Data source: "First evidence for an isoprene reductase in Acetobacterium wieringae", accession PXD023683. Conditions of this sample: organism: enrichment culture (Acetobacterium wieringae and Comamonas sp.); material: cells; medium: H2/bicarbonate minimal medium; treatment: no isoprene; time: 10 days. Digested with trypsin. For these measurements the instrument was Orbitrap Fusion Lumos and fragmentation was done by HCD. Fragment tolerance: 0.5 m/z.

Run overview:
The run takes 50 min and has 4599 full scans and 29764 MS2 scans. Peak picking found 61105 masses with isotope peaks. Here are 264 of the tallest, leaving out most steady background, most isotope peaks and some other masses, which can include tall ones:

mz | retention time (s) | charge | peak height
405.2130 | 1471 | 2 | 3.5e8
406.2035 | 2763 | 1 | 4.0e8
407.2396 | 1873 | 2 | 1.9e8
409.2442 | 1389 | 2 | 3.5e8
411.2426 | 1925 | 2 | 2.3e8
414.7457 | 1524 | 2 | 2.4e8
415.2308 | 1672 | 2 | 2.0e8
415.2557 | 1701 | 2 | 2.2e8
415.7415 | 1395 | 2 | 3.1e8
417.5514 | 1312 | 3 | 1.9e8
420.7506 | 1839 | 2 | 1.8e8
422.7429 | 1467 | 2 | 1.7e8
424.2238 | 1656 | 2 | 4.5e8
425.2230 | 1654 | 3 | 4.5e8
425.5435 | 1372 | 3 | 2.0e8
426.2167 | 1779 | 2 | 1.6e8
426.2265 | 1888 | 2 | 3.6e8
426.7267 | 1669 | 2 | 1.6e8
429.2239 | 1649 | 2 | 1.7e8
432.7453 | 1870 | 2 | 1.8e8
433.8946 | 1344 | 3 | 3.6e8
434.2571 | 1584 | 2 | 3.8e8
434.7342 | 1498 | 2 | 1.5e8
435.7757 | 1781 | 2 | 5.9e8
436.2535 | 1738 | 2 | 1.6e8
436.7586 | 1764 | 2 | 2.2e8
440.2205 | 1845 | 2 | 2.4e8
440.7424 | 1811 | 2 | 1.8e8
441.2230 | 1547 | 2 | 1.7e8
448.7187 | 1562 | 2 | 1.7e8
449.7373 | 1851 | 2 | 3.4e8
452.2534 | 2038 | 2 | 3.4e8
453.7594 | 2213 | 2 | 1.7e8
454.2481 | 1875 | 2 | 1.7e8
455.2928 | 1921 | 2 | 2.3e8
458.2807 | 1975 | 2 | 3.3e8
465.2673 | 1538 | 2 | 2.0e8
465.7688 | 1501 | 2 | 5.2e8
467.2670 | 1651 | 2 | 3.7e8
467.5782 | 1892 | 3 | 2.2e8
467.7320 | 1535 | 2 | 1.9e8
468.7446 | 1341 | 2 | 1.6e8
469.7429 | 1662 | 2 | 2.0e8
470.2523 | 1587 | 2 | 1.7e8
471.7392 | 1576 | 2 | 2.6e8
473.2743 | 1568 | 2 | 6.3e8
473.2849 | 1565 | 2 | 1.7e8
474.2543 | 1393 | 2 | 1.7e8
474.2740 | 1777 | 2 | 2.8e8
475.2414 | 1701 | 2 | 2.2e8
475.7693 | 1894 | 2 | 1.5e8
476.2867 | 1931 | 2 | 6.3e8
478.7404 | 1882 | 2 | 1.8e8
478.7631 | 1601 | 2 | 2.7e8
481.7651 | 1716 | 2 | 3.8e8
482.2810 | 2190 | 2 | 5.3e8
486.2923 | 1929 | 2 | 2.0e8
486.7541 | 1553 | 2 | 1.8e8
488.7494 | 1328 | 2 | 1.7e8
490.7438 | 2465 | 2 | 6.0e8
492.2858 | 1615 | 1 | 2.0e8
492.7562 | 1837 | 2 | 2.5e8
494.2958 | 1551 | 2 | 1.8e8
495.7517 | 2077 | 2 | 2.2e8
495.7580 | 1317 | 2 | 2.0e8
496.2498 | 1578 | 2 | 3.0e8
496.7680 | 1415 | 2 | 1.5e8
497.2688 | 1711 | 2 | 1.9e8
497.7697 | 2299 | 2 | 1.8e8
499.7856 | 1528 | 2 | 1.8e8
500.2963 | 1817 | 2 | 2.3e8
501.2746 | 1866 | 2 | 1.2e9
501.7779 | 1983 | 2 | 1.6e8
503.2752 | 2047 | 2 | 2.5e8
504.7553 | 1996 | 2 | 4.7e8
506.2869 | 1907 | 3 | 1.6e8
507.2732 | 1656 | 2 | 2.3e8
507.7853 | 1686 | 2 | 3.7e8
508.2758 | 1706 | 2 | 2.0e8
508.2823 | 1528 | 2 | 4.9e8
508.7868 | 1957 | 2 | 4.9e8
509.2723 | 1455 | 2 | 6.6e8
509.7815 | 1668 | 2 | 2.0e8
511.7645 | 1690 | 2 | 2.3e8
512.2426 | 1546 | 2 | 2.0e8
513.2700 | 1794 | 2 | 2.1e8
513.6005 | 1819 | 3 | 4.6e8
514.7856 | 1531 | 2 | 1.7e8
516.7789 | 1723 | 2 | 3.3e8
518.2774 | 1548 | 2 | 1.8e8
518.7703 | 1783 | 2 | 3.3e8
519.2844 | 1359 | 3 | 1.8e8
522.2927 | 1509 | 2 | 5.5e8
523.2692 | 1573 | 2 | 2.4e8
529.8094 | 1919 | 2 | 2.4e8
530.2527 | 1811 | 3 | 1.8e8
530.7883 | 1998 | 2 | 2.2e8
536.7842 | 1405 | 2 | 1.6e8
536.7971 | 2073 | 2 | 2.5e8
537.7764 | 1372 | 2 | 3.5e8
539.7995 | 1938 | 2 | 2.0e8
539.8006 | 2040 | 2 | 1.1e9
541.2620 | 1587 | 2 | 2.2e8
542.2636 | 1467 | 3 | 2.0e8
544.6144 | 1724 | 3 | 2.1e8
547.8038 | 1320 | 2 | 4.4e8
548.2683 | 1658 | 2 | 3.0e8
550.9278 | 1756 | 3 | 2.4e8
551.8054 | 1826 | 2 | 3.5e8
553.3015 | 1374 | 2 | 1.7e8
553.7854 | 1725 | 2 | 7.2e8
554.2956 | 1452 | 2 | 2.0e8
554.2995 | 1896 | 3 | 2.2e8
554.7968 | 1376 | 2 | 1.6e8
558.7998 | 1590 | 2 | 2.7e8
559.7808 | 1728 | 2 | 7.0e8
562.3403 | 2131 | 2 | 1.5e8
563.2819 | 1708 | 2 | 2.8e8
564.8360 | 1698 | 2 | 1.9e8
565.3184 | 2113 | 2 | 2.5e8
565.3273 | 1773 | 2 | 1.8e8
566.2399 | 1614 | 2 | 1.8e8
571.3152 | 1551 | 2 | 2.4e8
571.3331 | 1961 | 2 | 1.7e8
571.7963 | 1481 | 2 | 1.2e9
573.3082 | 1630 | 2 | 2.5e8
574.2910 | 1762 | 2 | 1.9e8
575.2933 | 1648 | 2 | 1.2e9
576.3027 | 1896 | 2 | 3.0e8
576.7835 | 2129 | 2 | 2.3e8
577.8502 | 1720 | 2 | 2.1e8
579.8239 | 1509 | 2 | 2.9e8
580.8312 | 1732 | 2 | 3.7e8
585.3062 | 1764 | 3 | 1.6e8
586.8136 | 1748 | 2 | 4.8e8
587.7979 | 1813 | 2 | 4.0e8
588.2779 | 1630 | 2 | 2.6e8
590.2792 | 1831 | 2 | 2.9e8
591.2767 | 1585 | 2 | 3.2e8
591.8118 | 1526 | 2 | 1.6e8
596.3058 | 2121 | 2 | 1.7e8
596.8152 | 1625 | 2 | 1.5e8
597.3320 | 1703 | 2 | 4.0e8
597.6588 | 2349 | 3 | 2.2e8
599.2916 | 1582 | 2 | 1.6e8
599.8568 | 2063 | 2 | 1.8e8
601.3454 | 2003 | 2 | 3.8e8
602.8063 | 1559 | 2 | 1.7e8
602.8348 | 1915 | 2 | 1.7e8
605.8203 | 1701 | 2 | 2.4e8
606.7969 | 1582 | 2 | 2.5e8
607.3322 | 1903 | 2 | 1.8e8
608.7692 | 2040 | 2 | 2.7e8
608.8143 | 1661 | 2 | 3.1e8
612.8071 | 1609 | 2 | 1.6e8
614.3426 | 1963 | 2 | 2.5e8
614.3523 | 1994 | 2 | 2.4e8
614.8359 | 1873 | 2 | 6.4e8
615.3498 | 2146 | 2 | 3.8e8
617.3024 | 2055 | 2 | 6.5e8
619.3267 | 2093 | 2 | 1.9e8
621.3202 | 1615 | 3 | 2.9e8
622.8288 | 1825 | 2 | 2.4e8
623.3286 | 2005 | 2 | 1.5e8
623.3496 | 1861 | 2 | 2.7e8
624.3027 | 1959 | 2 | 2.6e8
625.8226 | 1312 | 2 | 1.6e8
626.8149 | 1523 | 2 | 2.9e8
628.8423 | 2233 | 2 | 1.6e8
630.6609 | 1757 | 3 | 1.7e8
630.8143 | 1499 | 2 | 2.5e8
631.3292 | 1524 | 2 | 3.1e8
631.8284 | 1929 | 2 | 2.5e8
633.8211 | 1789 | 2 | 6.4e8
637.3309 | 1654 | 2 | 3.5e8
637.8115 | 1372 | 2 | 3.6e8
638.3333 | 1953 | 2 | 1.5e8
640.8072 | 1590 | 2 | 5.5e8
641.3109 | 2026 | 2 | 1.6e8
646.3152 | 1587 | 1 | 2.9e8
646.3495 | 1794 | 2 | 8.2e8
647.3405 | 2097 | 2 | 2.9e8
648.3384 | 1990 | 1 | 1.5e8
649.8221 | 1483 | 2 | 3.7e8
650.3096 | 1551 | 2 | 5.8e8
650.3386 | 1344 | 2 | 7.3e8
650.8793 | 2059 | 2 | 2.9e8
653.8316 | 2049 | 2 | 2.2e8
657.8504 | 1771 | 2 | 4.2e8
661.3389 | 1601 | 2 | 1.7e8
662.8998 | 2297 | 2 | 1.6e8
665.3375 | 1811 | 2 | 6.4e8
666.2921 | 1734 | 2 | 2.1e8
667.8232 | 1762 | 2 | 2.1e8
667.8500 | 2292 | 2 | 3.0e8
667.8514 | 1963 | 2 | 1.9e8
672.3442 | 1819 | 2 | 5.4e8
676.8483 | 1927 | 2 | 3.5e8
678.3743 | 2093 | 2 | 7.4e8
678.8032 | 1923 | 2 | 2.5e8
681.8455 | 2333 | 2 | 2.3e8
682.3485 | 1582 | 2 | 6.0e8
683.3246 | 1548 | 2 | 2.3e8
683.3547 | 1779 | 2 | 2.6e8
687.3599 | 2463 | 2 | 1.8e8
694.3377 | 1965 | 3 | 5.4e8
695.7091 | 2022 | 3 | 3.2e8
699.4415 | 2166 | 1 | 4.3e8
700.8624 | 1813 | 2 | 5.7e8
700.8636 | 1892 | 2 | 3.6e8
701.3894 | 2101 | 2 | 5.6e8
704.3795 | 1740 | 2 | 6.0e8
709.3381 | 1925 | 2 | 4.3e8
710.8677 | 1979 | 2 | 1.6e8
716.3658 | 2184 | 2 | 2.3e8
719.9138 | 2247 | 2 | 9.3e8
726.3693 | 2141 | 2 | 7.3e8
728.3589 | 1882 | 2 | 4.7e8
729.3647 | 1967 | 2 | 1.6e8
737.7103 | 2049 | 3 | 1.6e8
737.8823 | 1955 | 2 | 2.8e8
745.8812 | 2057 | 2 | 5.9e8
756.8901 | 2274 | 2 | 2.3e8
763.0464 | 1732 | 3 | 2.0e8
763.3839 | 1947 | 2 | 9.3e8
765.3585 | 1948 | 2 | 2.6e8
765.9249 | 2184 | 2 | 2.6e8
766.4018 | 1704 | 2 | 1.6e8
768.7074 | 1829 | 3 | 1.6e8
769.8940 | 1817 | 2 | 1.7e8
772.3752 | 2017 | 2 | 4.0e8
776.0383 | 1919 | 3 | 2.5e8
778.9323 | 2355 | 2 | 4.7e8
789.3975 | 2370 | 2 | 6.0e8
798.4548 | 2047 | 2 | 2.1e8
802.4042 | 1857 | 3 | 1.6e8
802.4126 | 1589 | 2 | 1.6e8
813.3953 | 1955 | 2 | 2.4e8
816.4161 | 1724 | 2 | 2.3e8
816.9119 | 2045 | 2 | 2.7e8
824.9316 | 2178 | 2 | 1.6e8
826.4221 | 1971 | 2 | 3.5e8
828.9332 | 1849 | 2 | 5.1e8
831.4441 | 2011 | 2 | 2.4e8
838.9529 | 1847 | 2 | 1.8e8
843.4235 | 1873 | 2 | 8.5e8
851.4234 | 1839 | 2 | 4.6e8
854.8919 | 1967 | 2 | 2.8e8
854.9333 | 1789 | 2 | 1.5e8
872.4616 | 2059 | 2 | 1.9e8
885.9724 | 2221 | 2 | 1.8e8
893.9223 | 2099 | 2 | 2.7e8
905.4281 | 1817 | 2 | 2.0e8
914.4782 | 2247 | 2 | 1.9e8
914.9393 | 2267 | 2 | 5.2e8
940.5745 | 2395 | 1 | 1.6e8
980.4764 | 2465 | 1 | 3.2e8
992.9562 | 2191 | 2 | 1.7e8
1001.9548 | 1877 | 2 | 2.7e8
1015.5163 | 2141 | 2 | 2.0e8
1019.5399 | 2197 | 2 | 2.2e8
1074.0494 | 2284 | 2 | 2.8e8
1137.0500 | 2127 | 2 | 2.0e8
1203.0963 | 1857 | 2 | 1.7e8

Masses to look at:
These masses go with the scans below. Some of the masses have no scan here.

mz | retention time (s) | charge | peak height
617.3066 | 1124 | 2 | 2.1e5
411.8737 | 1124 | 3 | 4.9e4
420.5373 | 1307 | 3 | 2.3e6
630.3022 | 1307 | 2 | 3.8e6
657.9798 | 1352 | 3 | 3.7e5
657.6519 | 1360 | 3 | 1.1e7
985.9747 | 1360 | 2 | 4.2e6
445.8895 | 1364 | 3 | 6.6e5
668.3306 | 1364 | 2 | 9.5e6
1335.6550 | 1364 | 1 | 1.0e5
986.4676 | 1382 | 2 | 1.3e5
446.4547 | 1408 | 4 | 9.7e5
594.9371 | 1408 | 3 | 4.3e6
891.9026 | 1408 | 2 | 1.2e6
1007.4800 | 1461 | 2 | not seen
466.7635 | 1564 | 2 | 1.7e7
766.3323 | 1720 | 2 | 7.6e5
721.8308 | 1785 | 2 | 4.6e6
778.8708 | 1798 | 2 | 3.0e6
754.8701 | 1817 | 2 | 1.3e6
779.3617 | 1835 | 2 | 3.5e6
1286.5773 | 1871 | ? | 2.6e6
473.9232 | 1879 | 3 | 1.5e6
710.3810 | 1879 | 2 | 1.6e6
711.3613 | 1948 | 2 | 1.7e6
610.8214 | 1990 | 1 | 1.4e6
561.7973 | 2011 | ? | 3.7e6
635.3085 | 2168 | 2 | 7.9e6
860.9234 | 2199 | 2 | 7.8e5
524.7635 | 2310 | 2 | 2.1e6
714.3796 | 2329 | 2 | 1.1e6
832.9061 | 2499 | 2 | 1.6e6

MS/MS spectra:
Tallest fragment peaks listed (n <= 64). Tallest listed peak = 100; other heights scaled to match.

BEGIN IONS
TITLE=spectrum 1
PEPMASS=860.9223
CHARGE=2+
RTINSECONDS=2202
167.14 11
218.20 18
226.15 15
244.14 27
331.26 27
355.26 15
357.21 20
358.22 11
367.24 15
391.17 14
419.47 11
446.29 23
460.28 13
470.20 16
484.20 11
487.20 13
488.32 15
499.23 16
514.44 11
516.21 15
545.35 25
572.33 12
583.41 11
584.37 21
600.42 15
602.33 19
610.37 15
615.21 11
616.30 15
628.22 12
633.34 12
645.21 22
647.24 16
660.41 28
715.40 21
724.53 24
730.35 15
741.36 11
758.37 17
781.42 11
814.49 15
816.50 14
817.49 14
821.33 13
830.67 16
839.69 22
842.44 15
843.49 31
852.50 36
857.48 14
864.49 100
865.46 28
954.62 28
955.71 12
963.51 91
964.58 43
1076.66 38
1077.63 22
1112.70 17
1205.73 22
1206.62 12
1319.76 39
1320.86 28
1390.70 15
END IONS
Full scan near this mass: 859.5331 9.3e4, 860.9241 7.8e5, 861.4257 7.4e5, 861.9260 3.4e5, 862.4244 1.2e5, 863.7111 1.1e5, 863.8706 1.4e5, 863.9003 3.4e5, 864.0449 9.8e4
Proposed sequence: (+43.01)-DDKNEIVGFDVDLAK (85%)
Annotated peaks: [(218.20, "y2"), (331.26, "y3"), (446.29, "y4"), (545.35, "y5"), (660.41, "y6"), (864.49, "y8"), (963.51, "y9"), (1076.66, "y10"), (1205.73, "y11"), (1319.76, "y12"), (724.53, "y13++"), (516.21, "b4"), (645.21, "b5"), (758.37, "b6"), (857.48, "b7"), (1390.70, "b12"), (499.23, "b4-NH3"), (628.22, "b5-NH3"), (741.36, "b6-NH3"), (488.32, "a4"), (730.35, "a6"), (865.46, "y8 iso1"), (964.58, "y9 iso1"), (1077.63, "y10 iso1"), (1206.62, "y11 iso1"), (1320.86, "y12 iso1")]

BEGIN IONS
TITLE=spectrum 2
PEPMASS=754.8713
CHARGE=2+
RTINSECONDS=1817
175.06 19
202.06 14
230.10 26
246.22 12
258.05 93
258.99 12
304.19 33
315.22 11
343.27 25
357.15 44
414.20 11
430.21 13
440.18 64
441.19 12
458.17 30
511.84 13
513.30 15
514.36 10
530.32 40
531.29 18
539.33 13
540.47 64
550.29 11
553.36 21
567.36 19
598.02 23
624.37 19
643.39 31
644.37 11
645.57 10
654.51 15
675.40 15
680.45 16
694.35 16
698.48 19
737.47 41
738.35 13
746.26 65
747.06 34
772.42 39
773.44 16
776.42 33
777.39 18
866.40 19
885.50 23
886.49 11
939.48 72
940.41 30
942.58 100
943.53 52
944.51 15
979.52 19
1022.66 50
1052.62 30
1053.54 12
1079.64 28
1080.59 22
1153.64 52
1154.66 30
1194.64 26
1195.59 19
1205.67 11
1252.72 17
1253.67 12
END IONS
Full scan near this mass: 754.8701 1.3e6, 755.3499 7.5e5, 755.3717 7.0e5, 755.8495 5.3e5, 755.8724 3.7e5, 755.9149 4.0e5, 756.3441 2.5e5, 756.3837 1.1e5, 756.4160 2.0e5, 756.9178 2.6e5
Proposed sequence: NSLDHGIELPEER (99%)
Annotated peaks: [(175.06, "y1"), (304.19, "y2"), (530.32, "y4"), (643.39, "y5"), (772.42, "y6"), (885.50, "y7"), (942.58, "y8"), (1079.64, "y9"), (540.47, "y9++"), (1194.64, "y10"), (598.02, "y10++"), (654.51, "y11++"), (202.06, "b2"), (315.22, "b3"), (430.21, "b4"), (567.36, "b5"), (624.37, "b6"), (737.47, "b7"), (866.40, "b8"), (979.52, "b9"), (1205.67, "b11"), (513.30, "y4-NH3"), (550.29, "b5-NH3"), (539.33, "a5"), (746.26, "prec-H2O++"), (531.29, "y4 iso1"), (644.37, "y5 iso1"), (738.35, "b7 iso1"), (773.44, "y6 iso1"), (886.49, "y7 iso1"), (943.53, "y8 iso1"), (1080.59, "y9 iso1"), (1195.59, "y10 iso1")]

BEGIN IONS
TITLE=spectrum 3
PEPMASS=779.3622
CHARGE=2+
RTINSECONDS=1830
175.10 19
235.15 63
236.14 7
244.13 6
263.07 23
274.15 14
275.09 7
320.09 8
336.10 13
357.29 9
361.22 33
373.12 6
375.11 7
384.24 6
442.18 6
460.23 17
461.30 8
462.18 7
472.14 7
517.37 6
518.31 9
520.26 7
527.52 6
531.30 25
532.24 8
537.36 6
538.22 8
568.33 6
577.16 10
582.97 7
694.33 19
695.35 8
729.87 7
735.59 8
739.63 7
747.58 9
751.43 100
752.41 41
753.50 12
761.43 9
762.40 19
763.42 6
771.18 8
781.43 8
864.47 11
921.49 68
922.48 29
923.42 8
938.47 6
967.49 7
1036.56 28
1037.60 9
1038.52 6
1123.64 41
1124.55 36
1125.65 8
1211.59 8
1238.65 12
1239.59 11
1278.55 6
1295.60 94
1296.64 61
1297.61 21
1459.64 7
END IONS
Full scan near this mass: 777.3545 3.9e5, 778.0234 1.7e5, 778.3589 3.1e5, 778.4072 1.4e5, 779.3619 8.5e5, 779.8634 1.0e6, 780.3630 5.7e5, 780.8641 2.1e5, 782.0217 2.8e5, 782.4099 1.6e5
Proposed sequence: VYGDSN(+0.98)GIGYAVGER (98%)
Annotated peaks: [(175.10, "y1"), (361.22, "y3"), (460.23, "y4"), (531.30, "y5"), (751.43, "y7"), (864.47, "y8"), (921.49, "y9"), (1036.56, "y10"), (1123.64, "y11"), (1238.65, "y12"), (1295.60, "y13"), (729.87, "y14++"), (263.07, "b2"), (320.09, "b3"), (442.18, "y4-H2O"), (1278.55, "y13-NH3"), (235.15, "a2"), (694.33, "y6 or b7"), (771.18, "prec-NH3++"), (532.24, "y5 iso1"), (752.41, "y7 iso1"), (922.48, "y9 iso1"), (1037.60, "y10 iso1"), (1124.55, "y11 iso1"), (1239.59, "y12 iso1"), (1296.64, "y13 iso1")]

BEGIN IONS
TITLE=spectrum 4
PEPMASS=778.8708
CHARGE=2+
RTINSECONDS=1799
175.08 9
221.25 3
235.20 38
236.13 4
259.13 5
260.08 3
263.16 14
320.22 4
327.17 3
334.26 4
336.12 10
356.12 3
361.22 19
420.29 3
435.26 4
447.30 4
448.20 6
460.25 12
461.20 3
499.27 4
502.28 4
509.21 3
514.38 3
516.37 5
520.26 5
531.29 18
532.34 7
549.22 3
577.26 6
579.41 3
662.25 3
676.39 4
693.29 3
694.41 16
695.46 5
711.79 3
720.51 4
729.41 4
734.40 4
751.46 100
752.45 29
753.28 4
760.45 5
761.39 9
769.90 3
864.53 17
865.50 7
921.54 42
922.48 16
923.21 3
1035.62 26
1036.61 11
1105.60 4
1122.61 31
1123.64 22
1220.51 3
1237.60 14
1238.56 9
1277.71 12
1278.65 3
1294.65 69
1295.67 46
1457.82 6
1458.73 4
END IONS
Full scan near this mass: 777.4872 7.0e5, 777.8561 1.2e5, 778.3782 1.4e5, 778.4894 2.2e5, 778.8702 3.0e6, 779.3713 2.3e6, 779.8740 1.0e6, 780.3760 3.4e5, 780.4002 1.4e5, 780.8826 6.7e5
Against scan 3, this peptide measures about 0.98 Da lighter. Recurring here: that scan's y1, y3, y4, y5, y7, y8, y9 and y14++.
Proposed sequence: VYGDSNGIGYAVGER (99%)
Annotated peaks: [(175.08, "y1"), (361.22, "y3"), (460.25, "y4"), (531.29, "y5"), (694.41, "y6"), (751.46, "y7"), (864.53, "y8"), (921.54, "y9"), (1035.62, "y10"), (1122.61, "y11"), (1237.60, "y12"), (1294.65, "y13"), (1457.82, "y14"), (729.41, "y14++"), (263.16, "b2"), (320.22, "b3"), (435.26, "b4"), (693.29, "b7"), (514.38, "y5-NH3"), (734.40, "y7-NH3"), (1105.60, "y11-NH3"), (1220.51, "y12-NH3"), (1277.71, "y13-NH3"), (235.20, "a2"), (769.90, "prec-H2O++"), (461.20, "y4 iso1"), (532.34, "y5 iso1"), (695.46, "y6 iso1"), (752.45, "y7 iso1"), (865.50, "y8 iso1"), (922.48, "y9 iso1"), (1036.61, "y10 iso1"), (1123.64, "y11 iso1"), (1238.56, "y12 iso1"), (1278.65, "y13-NH3 iso1"), (1295.67, "y13 iso1"), (1458.73, "y14 iso1")]

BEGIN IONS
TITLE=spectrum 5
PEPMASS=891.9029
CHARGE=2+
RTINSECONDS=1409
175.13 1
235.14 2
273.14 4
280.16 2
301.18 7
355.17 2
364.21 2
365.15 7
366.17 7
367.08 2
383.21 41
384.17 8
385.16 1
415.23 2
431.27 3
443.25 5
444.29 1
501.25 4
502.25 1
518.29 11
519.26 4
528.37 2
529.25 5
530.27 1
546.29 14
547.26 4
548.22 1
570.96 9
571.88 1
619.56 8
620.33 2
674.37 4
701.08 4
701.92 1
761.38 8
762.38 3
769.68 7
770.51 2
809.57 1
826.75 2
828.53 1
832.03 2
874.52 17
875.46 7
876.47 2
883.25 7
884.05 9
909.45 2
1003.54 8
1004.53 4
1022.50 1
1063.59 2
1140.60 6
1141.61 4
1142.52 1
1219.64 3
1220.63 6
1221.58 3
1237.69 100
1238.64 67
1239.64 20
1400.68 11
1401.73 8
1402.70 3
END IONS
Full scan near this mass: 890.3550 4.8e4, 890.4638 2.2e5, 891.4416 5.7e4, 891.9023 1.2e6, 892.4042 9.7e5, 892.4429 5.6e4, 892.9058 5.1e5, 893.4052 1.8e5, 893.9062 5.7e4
Proposed sequence: MNHYPHELSGGEQQR (99%)
Annotated peaks: [(175.13, "y1"), (431.27, "y3"), (674.37, "y6"), (761.38, "y7"), (874.52, "y8"), (1003.54, "y9"), (1140.60, "y10"), (570.96, "y10++"), (1237.69, "y11"), (619.56, "y11++"), (1400.68, "y12"), (701.08, "y12++"), (769.68, "y13++"), (383.21, "b3"), (546.29, "b4"), (909.45, "b7"), (1022.50, "b8"), (1219.64, "y11-H2O"), (1220.63, "y11-NH3"), (365.15, "b3-H2O"), (528.37, "b4-H2O"), (529.25, "b4-NH3"), (355.17, "a3"), (518.29, "a4"), (384.17, "b3 iso1"), (530.27, "b4-NH3 iso1"), (547.26, "b4 iso1"), (875.46, "y8 iso1"), (1141.61, "y10 iso1"), (1221.58, "y11-NH3 iso1"), (1238.64, "y11 iso1"), (1401.73, "y12 iso1")]

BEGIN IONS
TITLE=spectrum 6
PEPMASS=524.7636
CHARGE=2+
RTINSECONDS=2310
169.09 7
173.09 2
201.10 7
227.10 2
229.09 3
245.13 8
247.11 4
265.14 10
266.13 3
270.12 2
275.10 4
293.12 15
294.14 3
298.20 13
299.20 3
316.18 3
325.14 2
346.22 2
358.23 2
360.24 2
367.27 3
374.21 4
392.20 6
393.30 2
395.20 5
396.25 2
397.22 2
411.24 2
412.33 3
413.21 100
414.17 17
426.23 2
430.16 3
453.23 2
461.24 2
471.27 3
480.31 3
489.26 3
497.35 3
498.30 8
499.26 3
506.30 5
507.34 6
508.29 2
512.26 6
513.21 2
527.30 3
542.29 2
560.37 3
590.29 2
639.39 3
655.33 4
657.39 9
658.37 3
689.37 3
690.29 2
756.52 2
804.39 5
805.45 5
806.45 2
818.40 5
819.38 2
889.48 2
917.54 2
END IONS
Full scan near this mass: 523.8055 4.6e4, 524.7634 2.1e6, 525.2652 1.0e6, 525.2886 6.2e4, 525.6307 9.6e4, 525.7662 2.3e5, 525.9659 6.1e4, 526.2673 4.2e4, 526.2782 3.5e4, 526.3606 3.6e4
Proposed sequence: EYVPAEDLL (99%)
Annotated peaks: [(245.13, "y2"), (360.24, "y3"), (657.39, "y6"), (293.12, "b2"), (392.20, "b3"), (689.37, "b6"), (804.39, "b7"), (917.54, "b8"), (639.39, "y6-H2O"), (275.10, "b2-H2O"), (374.21, "b3-H2O"), (265.14, "a2"), (889.48, "a8"), (393.30, "b3 iso1"), (658.37, "y6 iso1"), (690.29, "b6 iso1")]

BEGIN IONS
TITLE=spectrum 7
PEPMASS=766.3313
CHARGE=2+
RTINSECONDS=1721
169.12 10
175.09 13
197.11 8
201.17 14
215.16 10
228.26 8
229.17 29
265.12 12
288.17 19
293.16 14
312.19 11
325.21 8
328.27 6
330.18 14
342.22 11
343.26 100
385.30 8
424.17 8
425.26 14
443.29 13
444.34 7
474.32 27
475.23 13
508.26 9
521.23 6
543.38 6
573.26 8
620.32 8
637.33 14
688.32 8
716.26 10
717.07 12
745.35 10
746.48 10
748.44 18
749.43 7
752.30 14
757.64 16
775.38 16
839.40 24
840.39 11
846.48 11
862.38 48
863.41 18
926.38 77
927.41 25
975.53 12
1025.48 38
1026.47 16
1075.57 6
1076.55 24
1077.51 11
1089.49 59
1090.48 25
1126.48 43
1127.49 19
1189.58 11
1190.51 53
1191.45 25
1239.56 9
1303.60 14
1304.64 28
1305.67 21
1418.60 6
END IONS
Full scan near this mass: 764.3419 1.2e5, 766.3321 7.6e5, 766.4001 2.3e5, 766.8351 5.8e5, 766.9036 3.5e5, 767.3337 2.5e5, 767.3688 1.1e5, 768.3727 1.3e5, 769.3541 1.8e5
Proposed sequence: IDITYSSDEAM(+15.99)DR (99%)
Annotated peaks: [(175.09, "y1"), (508.26, "y4"), (637.33, "y5"), (752.30, "y6"), (839.40, "y7"), (926.38, "y8"), (1089.49, "y9"), (1190.51, "y10"), (1303.60, "y11"), (1418.60, "y12"), (229.17, "b2"), (342.22, "b3"), (443.29, "b4"), (620.32, "y5-NH3"), (425.26, "b4-H2O"), (201.17, "a2"), (757.64, "prec-H2O++"), (840.39, "y7 iso1"), (927.41, "y8 iso1"), (1090.48, "y9 iso1"), (1191.45, "y10 iso1")]

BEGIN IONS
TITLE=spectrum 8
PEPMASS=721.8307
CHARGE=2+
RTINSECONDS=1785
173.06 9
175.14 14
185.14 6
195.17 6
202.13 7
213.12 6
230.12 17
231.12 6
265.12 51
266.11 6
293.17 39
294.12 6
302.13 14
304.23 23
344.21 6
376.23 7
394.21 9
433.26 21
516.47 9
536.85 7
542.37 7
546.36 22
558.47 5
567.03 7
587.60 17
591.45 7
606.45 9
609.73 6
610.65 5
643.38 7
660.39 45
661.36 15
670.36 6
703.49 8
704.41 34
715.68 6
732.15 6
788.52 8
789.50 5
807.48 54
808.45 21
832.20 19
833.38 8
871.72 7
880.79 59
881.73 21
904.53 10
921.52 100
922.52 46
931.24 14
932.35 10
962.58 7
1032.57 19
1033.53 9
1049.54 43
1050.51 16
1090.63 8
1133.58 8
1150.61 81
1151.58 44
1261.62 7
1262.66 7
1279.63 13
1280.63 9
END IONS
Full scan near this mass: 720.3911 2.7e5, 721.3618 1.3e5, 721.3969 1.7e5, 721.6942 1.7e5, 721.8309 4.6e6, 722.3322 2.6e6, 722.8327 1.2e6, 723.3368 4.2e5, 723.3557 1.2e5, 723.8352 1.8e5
Proposed sequence: YETQNFNLEER (99%)
Annotated peaks: [(175.14, "y1"), (304.23, "y2"), (433.26, "y3"), (546.36, "y4"), (660.39, "y5"), (807.48, "y6"), (921.52, "y7"), (1049.54, "y8"), (1150.61, "y9"), (1279.63, "y10"), (293.17, "b2"), (394.21, "b3"), (643.38, "y5-NH3"), (904.53, "y7-NH3"), (1032.57, "y8-NH3"), (516.47, "y8-H2O++"), (1133.58, "y9-NH3"), (1261.62, "y10-H2O"), (376.23, "b3-H2O"), (265.12, "a2"), (661.36, "y5 iso1"), (808.45, "y6 iso1"), (922.52, "y7 iso1"), (1033.53, "y8-NH3 iso1"), (1050.51, "y8 iso1"), (1151.58, "y9 iso1"), (1280.63, "y10 iso1")]

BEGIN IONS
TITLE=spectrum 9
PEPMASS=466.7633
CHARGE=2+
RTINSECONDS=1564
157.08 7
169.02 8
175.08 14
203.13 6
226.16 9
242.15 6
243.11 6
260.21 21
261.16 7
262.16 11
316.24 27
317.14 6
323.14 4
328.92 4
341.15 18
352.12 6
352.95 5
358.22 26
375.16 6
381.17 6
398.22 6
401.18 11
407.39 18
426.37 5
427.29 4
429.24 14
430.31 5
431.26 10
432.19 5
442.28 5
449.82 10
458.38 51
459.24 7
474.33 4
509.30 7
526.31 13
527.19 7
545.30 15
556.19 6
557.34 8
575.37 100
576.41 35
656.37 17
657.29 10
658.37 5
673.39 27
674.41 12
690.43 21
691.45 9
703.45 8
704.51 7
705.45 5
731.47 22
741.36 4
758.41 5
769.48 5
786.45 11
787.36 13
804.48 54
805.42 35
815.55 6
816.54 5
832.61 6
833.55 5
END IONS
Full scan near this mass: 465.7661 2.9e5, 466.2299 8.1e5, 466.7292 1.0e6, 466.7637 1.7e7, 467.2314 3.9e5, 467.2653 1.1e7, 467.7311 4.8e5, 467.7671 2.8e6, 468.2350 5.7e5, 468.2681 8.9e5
Proposed sequence: KNDPAFLK (99%)
Annotated peaks: [(260.21, "y2"), (407.39, "y3"), (575.37, "y5"), (690.43, "y6"), (804.48, "y7"), (243.11, "b2"), (358.22, "b3"), (526.31, "b5"), (673.39, "b6"), (786.45, "b7"), (242.15, "y2-H2O"), (226.16, "b2-NH3"), (341.15, "b3-NH3"), (509.30, "b5-NH3"), (656.37, "b6-NH3"), (769.48, "b7-NH3"), (758.41, "a7"), (576.41, "y5 iso1"), (674.41, "b6 iso1"), (691.45, "y6 iso1"), (805.42, "y7 iso1")]

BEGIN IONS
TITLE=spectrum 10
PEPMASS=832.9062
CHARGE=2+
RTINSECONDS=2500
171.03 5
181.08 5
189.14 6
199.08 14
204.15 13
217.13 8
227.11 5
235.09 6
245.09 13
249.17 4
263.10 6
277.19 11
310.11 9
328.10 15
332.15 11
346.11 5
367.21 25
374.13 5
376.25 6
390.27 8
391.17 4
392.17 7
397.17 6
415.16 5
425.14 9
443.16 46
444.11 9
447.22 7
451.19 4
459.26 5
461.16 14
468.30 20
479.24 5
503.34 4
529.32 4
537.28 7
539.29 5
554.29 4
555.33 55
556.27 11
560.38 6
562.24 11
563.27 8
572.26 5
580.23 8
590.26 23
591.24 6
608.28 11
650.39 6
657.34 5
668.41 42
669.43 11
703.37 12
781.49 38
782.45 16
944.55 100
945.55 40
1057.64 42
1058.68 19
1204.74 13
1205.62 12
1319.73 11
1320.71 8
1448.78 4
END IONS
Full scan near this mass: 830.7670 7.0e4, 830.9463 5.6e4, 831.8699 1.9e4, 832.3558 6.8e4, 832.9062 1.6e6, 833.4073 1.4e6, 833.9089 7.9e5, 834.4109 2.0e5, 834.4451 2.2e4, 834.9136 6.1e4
Proposed sequence: ESEDFIYLLSTYGK (99%)
Annotated peaks: [(204.15, "y2"), (367.21, "y3"), (468.30, "y4"), (555.33, "y5"), (668.41, "y6"), (781.49, "y7"), (944.55, "y8"), (1057.64, "y9"), (529.32, "y9++"), (1204.74, "y10"), (1319.73, "y11"), (1448.78, "y12"), (217.13, "b2"), (346.11, "b3"), (461.16, "b4"), (608.28, "b5"), (451.19, "y4-NH3"), (537.28, "y5-H2O"), (650.39, "y6-H2O"), (199.08, "b2-H2O"), (328.10, "b3-H2O"), (443.16, "b4-H2O"), (590.26, "b5-H2O"), (703.37, "b6-H2O"), (189.14, "a2"), (580.23, "a5"), (444.11, "b4-H2O iso1"), (556.27, "y5 iso1"), (669.43, "y6 iso1"), (782.45, "y7 iso1"), (945.55, "y8 iso1"), (1058.68, "y9 iso1"), (1205.62, "y10 iso1"), (1320.71, "y11 iso1")]

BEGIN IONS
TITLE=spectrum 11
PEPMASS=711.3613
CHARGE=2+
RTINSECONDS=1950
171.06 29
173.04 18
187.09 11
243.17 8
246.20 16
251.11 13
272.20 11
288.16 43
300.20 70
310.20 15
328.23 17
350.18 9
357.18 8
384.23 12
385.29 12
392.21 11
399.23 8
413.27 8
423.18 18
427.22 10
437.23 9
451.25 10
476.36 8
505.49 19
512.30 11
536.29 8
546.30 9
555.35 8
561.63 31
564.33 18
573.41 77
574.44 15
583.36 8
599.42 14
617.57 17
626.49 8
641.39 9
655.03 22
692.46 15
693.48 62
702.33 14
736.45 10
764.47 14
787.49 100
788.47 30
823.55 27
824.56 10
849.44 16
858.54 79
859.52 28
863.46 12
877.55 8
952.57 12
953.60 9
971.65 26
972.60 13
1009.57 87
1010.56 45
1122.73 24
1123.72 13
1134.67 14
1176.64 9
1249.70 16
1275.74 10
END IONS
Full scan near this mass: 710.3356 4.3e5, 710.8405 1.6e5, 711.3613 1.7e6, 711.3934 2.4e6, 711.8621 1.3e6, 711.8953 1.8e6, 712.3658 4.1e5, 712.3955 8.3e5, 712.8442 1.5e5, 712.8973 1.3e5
Proposed sequence: TADYLAPETALEK (99%)
Annotated peaks: [(787.49, "y7"), (858.54, "y8"), (971.65, "y9"), (1134.67, "y10"), (1249.70, "y11"), (173.04, "b2"), (288.16, "b3"), (451.25, "b4"), (564.33, "b5"), (1275.74, "b12"), (546.30, "b5-H2O"), (423.18, "a4"), (536.29, "a5"), (702.33, "prec-H2O++"), (788.47, "y7 iso1"), (859.52, "y8 iso1"), (972.60, "y9 iso1")]

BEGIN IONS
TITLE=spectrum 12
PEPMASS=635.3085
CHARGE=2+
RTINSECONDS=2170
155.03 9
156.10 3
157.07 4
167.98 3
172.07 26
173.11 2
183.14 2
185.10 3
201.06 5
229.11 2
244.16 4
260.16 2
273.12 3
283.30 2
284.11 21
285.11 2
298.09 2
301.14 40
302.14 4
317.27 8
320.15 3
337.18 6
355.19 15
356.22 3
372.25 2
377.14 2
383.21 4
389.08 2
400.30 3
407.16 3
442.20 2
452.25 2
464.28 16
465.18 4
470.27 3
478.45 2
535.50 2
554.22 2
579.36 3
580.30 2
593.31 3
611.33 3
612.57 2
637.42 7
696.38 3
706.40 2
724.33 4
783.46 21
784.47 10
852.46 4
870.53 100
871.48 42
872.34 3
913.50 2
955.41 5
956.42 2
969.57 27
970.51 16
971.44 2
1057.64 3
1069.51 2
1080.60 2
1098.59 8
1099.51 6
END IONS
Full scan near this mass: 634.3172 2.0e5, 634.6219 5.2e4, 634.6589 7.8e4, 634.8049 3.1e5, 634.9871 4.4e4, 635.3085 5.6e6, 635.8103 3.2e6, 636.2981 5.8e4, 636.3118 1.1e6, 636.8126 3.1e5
Proposed sequence: GNEVSFGDFGLK (99%)
Annotated peaks: [(260.16, "y2"), (317.27, "y3"), (464.28, "y4"), (579.36, "y5"), (783.46, "y7"), (870.53, "y8"), (969.57, "y9"), (1098.59, "y10"), (172.07, "b2"), (301.14, "b3"), (400.30, "b4"), (852.46, "y8-H2O"), (1080.60, "y10-H2O"), (155.03, "b2-NH3"), (284.11, "b3-NH3"), (383.21, "b4-NH3"), (470.27, "b5-NH3"), (273.12, "a3"), (372.25, "a4"), (465.18, "y4 iso1"), (784.47, "y7 iso1"), (871.48, "y8 iso1"), (970.51, "y9 iso1"), (1099.51, "y10 iso1")]

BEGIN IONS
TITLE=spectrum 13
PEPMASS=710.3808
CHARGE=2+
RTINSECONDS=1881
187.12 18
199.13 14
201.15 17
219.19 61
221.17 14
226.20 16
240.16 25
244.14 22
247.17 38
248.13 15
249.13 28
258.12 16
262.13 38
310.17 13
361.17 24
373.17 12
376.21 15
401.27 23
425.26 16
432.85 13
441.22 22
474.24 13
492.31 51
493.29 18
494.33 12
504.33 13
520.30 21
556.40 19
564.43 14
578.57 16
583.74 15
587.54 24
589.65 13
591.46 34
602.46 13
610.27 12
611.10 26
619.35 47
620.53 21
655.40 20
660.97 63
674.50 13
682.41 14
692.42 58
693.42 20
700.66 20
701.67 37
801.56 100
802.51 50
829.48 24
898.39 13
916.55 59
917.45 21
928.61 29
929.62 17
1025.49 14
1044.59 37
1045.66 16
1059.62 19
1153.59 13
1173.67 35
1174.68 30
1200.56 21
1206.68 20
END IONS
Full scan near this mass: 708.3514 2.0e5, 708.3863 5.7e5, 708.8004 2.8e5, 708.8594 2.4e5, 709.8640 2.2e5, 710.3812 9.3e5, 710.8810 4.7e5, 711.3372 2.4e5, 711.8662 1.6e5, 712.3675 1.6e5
Proposed sequence: VFEKDPIVMVDK (99%)
Annotated peaks: [(262.13, "y2"), (361.17, "y3"), (492.31, "y4"), (591.46, "y5"), (801.56, "y7"), (401.27, "y7++"), (916.55, "y8"), (1044.59, "y9"), (1173.67, "y10"), (587.54, "y10++"), (660.97, "y11++"), (247.17, "b2"), (376.21, "b3"), (504.33, "b4"), (619.35, "b5"), (829.48, "b7"), (928.61, "b8"), (1059.62, "b9"), (244.14, "y2-H2O"), (474.24, "y4-H2O"), (219.19, "a2"), (701.67, "prec-H2O++"), (493.29, "y4 iso1"), (620.53, "b5 iso1"), (802.51, "y7 iso1"), (917.45, "y8 iso1"), (929.62, "b8 iso1"), (1045.66, "y9 iso1"), (1174.68, "y10 iso1")]

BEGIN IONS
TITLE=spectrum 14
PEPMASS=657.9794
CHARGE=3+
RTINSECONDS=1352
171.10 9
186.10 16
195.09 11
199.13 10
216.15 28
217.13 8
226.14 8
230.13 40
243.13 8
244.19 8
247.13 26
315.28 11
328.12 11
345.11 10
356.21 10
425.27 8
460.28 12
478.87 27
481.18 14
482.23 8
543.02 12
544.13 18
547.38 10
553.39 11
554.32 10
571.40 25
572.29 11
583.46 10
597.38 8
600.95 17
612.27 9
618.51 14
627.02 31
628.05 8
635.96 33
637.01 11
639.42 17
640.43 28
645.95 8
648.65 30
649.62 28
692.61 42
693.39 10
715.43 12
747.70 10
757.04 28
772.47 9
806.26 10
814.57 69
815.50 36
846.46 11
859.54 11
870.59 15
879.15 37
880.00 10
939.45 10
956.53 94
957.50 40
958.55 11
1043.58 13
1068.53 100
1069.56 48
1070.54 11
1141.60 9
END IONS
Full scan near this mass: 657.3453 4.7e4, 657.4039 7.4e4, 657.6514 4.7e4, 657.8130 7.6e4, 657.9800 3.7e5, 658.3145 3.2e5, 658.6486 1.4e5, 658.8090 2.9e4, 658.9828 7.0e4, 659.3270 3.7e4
Proposed sequence: TNEN(+0.98)EIEGKPSGPASAQNK (95%)
Annotated peaks: [(195.09, "y3++"), (460.28, "y4"), (547.38, "y5"), (715.43, "y7"), (772.47, "y8"), (859.54, "y9"), (956.53, "y10"), (478.87, "y10++"), (543.02, "y11++"), (1141.60, "y12"), (571.40, "y12++"), (635.96, "y13++"), (692.61, "y14++"), (814.57, "y16++"), (879.15, "y17++"), (216.15, "b2"), (345.11, "b3"), (600.95, "b11++"), (243.13, "y2-H2O"), (244.19, "y2-NH3"), (627.02, "y13-H2O++"), (199.13, "b2-NH3"), (328.12, "b3-NH3"), (618.51, "y6 or y18-H2O+++"), (757.04, "y15++ or b15++"), (957.50, "y10 iso1")]

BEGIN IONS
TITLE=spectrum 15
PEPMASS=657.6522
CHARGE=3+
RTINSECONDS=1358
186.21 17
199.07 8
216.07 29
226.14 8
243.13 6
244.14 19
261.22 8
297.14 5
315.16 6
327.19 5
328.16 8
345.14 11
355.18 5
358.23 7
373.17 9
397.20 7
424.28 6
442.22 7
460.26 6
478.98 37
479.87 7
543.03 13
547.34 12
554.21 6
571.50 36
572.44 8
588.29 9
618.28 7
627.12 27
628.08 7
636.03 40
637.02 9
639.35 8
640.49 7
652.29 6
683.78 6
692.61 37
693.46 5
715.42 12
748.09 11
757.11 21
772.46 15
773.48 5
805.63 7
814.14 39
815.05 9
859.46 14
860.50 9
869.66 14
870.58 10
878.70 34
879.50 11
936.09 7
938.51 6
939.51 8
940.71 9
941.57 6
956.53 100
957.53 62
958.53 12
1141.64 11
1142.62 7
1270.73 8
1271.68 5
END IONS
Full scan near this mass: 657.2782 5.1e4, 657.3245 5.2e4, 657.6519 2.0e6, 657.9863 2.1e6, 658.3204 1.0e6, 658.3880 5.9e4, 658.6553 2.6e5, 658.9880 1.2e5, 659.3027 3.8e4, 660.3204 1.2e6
Compared with scan 14, the neutral mass is about 0.98 Da lighter. Shared peaks include scan 14's y10++, y11++, y12, y12++, y13++, y14++, y16++ and y17++.
Proposed sequence: TNENEIEGKPSGPASAQNK (99%)
Annotated peaks: [(261.22, "y2"), (460.26, "y4"), (547.34, "y5"), (618.28, "y6"), (715.42, "y7"), (358.23, "y7++"), (772.46, "y8"), (859.46, "y9"), (956.53, "y10"), (478.98, "y10++"), (543.03, "y11++"), (1141.64, "y12"), (571.50, "y12++"), (1270.73, "y13"), (636.03, "y13++"), (424.28, "y13+++"), (692.61, "y14++"), (757.11, "y15++"), (814.14, "y16++"), (878.70, "y17++"), (216.07, "b2"), (345.14, "b3"), (588.29, "b5"), (243.13, "y2-H2O"), (244.14, "y2-NH3"), (938.51, "y10-H2O"), (939.51, "y10-NH3"), (869.66, "y17-H2O++"), (199.07, "b2-NH3"), (327.19, "b3-H2O"), (328.16, "b3-NH3"), (748.09, "y15-H2O++ or b15-NH3++"), (773.48, "y8 iso1"), (860.50, "y9 iso1"), (957.53, "y10 iso1"), (1142.62, "y12 iso1"), (1271.68, "y13 iso1")]

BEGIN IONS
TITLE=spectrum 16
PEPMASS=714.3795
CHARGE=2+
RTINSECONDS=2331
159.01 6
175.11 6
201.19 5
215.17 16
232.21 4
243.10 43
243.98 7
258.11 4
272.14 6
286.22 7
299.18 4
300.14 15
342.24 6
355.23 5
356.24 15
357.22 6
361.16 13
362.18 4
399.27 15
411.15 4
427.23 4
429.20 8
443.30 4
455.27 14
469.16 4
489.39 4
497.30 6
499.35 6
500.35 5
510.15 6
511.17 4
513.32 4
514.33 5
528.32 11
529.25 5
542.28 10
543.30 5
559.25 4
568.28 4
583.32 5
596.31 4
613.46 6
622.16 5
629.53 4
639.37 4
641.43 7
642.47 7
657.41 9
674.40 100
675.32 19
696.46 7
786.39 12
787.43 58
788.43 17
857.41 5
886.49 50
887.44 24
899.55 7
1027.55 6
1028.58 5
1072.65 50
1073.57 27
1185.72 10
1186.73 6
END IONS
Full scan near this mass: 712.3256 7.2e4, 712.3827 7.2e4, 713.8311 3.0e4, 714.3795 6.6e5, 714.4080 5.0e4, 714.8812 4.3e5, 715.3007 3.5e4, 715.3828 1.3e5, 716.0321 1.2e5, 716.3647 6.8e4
Proposed sequence: IEIWVIPTDEGR (99%)
Annotated peaks: [(175.11, "y1"), (232.21, "y2"), (361.16, "y3"), (674.40, "y6"), (787.43, "y7"), (886.49, "y8"), (1072.65, "y9"), (1185.72, "y10"), (243.10, "b2"), (356.24, "b3"), (542.28, "b4"), (641.43, "b5"), (559.25, "y5-H2O"), (657.41, "y6-NH3"), (514.33, "a4"), (613.46, "a5"), (215.17, "a2 or y2-NH3"), (159.01, "imm(W)"), (362.18, "y3 iso1"), (543.30, "b4 iso1"), (675.32, "y6 iso1"), (788.43, "y7 iso1"), (887.44, "y8 iso1"), (1073.57, "y9 iso1"), (1186.73, "y10 iso1")]

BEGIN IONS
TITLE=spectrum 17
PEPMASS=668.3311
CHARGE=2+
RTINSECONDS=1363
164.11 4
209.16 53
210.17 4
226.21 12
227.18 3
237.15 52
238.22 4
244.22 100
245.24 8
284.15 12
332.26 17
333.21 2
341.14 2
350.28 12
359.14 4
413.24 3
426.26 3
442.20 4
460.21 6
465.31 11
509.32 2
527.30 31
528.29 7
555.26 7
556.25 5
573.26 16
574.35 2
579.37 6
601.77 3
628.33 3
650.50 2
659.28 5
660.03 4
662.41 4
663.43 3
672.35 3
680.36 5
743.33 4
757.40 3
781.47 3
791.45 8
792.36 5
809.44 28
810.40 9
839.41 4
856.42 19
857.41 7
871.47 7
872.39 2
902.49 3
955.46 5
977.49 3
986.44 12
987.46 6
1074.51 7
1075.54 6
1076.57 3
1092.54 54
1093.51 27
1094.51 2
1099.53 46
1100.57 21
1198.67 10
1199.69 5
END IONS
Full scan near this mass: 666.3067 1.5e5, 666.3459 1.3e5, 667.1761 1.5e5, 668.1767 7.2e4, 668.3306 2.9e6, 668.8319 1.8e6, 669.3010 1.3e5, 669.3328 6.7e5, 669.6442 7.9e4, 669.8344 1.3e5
Proposed sequence: HVIDNTEPADPK (99%)
Annotated peaks: [(244.22, "y2"), (359.14, "y3"), (527.30, "y5"), (757.40, "y7"), (871.47, "y8"), (986.44, "y9"), (1099.53, "y10"), (1198.67, "y11"), (237.15, "b2"), (350.28, "b3"), (465.31, "b4"), (579.37, "b5"), (680.36, "b6"), (809.44, "b7"), (977.49, "b9"), (1092.54, "b10"), (226.21, "y2-H2O"), (413.24, "y4-NH3"), (509.32, "y5-H2O"), (332.26, "b3-H2O"), (662.41, "b6-H2O"), (791.45, "b7-H2O"), (1074.51, "b10-H2O"), (209.16, "a2"), (781.47, "a7"), (528.29, "y5 iso1"), (810.40, "b7 iso1"), (872.39, "y8 iso1"), (987.46, "y9 iso1"), (1093.51, "b10 iso1"), (1100.57, "y10 iso1"), (1199.69, "y11 iso1")]

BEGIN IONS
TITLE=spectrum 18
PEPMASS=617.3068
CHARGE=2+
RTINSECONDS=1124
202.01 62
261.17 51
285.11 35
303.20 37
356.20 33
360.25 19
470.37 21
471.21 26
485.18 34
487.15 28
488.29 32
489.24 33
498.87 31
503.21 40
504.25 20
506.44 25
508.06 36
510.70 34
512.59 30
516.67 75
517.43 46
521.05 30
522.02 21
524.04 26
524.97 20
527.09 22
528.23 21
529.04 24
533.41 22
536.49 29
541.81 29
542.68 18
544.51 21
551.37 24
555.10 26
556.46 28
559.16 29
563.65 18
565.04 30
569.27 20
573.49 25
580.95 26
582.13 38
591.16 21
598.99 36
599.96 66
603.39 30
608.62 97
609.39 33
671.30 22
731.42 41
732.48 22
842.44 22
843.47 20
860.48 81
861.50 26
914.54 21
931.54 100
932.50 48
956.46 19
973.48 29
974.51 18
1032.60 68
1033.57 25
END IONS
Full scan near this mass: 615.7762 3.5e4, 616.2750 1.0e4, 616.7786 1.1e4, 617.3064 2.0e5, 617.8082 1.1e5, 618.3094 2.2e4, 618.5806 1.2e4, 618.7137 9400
Proposed sequence: SNTAEQDKVNK (99%)
Annotated peaks: [(261.17, "y2"), (360.25, "y3"), (488.29, "y4"), (603.39, "y5"), (731.42, "y6"), (860.48, "y7"), (931.54, "y8"), (1032.60, "y9"), (202.01, "b2"), (303.20, "b3"), (503.21, "b5"), (973.48, "b9"), (470.37, "y4-H2O"), (842.44, "y7-H2O"), (285.11, "b3-H2O"), (356.20, "b4-H2O"), (485.18, "b5-H2O"), (956.46, "b9-NH3"), (608.62, "prec-H2O++"), (732.48, "y6 iso1"), (861.50, "y7 iso1"), (932.50, "y8 iso1"), (974.51, "b9 iso1"), (1033.57, "y9 iso1")]

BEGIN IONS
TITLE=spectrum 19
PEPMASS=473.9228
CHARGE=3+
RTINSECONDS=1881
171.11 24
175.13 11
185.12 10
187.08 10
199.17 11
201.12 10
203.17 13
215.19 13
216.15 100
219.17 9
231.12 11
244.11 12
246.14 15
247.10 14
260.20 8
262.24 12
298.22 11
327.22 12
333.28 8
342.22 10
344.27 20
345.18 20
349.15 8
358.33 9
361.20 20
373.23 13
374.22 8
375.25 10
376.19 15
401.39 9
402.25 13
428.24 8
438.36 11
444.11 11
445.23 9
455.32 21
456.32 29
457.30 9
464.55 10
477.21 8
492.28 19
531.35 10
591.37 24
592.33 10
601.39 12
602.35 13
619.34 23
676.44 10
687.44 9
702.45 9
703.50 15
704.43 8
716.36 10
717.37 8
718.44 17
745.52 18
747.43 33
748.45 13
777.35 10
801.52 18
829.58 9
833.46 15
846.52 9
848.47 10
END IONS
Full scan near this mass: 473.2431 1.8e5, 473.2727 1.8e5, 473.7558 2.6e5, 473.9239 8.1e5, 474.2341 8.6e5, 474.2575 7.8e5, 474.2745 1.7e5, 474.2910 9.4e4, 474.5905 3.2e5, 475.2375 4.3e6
The same neutral mass as scan 13, at another charge and at about the same time. The peaks in common include that scan's b3, b5, y2, y3, y4, y5, y7 and y7++.
Proposed sequence: VFEKDPIVMVDK (99%)
Annotated peaks: [(262.24, "y2"), (361.20, "y3"), (492.28, "y4"), (591.37, "y5"), (801.52, "y7"), (401.39, "y7++"), (376.19, "b3"), (619.34, "b5"), (716.36, "b6"), (244.11, "y2-H2O"), (602.35, "b5-NH3"), (219.17, "a2"), (592.33, "y5 iso1")]

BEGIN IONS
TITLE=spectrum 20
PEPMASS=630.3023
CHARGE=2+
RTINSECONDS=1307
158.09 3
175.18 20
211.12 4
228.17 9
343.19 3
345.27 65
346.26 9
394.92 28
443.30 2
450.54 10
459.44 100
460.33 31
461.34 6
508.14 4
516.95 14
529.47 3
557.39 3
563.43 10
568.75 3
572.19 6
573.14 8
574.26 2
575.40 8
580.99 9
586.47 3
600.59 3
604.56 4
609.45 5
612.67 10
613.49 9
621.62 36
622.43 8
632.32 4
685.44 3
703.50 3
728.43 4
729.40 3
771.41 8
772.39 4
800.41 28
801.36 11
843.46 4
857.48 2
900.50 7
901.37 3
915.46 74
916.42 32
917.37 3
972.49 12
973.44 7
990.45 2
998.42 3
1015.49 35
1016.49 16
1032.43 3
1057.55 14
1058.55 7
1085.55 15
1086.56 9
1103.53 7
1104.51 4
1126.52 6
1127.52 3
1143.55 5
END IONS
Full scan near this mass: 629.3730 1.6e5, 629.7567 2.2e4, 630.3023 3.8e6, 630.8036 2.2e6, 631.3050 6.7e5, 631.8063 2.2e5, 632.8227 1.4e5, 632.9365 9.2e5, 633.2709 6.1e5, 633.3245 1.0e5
Proposed sequence: VQDEGRDDGLR (99%)
Annotated peaks: [(175.18, "y1"), (345.27, "y3"), (460.33, "y4"), (575.40, "y5"), (394.92, "y7++"), (459.44, "y8++"), (516.95, "y9++"), (580.99, "y10++"), (228.17, "b2"), (343.19, "b3"), (685.44, "b6"), (800.41, "b7"), (915.46, "b8"), (972.49, "b9"), (1085.55, "b10"), (158.09, "y1-NH3"), (443.30, "y4-NH3"), (557.39, "y5-H2O"), (771.41, "y7-NH3"), (900.50, "y8-NH3"), (1015.49, "y9-NH3"), (1143.55, "y10-NH3"), (211.12, "b2-NH3"), (1057.55, "a10"), (621.62, "prec-H2O++"), (461.34, "y4 iso1"), (801.36, "b7 iso1"), (901.37, "y8-NH3 iso1"), (916.42, "b8 iso1"), (973.44, "b9 iso1"), (1016.49, "y9-NH3 iso1"), (1086.56, "b10 iso1")]

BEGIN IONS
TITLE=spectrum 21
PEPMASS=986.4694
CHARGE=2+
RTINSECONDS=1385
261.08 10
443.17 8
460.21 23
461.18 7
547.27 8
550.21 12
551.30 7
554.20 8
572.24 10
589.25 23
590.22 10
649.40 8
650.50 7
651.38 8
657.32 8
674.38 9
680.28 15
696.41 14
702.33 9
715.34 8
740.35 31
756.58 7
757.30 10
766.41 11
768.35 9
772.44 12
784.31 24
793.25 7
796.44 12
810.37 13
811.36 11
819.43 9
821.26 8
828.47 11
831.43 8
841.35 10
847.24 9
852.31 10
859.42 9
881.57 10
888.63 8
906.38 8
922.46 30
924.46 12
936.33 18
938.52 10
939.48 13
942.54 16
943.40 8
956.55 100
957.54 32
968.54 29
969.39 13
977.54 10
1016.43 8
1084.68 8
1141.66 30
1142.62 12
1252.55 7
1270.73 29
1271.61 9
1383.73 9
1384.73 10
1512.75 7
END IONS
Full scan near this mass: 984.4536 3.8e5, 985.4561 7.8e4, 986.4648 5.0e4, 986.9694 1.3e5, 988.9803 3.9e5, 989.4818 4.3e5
Same neutral mass as scan 14, in a different charge state. A modification may sit on another residue here, which would move the fragments between the two sites. The peaks in common include scan 14's y5, y7, y8, y9, y10 and y12.
Proposed sequence: TN(+0.98)ENEIEGKPSGPASAQNK (65%); alternatively TNEN(+0.98)EIEGKPSGPASAQNK (30%)
The doubt is over which residue is modified.
Annotated peaks under the best match: [(261.08, "y2"), (547.27, "y5"), (715.34, "y7"), (772.44, "y8"), (859.42, "y9"), (956.55, "y10"), (1084.68, "y11"), (1141.66, "y12"), (1270.73, "y13"), (1383.73, "y14"), (589.25, "b5"), (702.33, "b6"), (831.43, "b7"), (1016.43, "b9"), (938.52, "y10-H2O"), (939.48, "y10-NH3"), (1252.55, "y13-H2O"), (443.17, "b4-NH3"), (572.24, "b5-NH3"), (674.38, "a6"), (460.21, "b4 or y4"), (977.54, "prec-H2O++"), (590.22, "b5 iso1"), (957.54, "y10 iso1"), (1142.62, "y12 iso1"), (1271.61, "y13 iso1"), (1384.73, "y14 iso1")]

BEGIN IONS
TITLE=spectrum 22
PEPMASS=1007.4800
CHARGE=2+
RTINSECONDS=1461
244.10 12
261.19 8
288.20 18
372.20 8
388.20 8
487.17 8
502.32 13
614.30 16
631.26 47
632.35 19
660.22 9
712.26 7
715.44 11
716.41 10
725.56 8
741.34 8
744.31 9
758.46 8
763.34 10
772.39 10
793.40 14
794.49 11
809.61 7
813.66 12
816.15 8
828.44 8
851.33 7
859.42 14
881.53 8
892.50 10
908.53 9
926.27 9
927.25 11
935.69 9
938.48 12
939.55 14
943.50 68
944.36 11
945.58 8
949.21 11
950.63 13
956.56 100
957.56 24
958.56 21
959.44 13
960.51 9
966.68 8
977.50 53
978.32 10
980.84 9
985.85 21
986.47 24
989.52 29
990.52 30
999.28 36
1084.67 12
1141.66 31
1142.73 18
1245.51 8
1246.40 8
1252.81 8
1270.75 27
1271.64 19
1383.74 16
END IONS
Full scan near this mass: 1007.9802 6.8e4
Compared with scan 15, this peptide measures about 43.01 Da heavier. Recurring here: scan 15's y2, y7, y8, y9, y10, y12 and y13. Shifted by that mass: scan 15's b3 to 388.20, b5 to 631.26.
Proposed sequence: (+43.01)-TNENEIEGKPSGPASAQNK (90%)
Annotated peaks: [(261.19, "y2"), (715.44, "y7"), (772.39, "y8"), (859.42, "y9"), (956.56, "y10"), (1084.67, "y11"), (1141.66, "y12"), (1270.75, "y13"), (1383.74, "y14"), (935.69, "y18++"), (388.20, "b3"), (502.32, "b4"), (631.26, "b5"), (744.31, "b6"), (372.20, "y3-NH3"), (938.48, "y10-H2O"), (939.55, "y10-NH3"), (1252.81, "y13-H2O"), (614.30, "b5-NH3"), (632.35, "b5 iso1"), (957.56, "y10 iso1"), (1142.73, "y12 iso1"), (1271.64, "y13 iso1")]

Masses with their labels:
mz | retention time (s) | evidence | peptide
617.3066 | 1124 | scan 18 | SNTAEQDKVNK
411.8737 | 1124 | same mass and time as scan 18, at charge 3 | SNTAEQDKVNK
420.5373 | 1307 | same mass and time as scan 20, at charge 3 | VQDEGRDDGLR
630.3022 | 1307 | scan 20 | VQDEGRDDGLR
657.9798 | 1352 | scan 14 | TNEN(+0.98)EIEGKPSGPASAQNK
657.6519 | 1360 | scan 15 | TNENEIEGKPSGPASAQNK
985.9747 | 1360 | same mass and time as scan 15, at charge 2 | TNENEIEGKPSGPASAQNK
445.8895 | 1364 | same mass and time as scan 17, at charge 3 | HVIDNTEPADPK
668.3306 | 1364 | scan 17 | HVIDNTEPADPK
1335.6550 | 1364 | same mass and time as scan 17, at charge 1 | HVIDNTEPADPK
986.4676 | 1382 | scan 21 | TN(+0.98)ENEIEGKPSGPASAQNK (site uncertain)
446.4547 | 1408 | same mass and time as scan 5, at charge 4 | MNHYPHELSGGEQQR
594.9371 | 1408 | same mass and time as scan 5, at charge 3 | MNHYPHELSGGEQQR
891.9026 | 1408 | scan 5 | MNHYPHELSGGEQQR
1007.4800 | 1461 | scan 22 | (+43.01)-TNENEIEGKPSGPASAQNK
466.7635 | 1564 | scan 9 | KNDPAFLK
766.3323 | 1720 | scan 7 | IDITYSSDEAM(+15.99)DR
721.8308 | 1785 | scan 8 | YETQNFNLEER
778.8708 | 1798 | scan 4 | VYGDSNGIGYAVGER
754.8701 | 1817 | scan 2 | NSLDHGIELPEER
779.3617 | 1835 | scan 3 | VYGDSN(+0.98)GIGYAVGER
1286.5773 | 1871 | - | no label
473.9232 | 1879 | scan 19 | VFEKDPIVMVDK
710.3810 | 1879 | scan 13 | VFEKDPIVMVDK
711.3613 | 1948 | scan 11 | TADYLAPETALEK
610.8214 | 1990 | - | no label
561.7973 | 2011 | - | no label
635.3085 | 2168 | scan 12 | GNEVSFGDFGLK
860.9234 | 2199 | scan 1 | (+43.01)-DDKNEIVGFDVDLAK
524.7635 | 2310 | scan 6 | EYVPAEDLL
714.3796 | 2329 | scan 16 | IEIWVIPTDEGR
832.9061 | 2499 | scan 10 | ESEDFIYLLSTYGK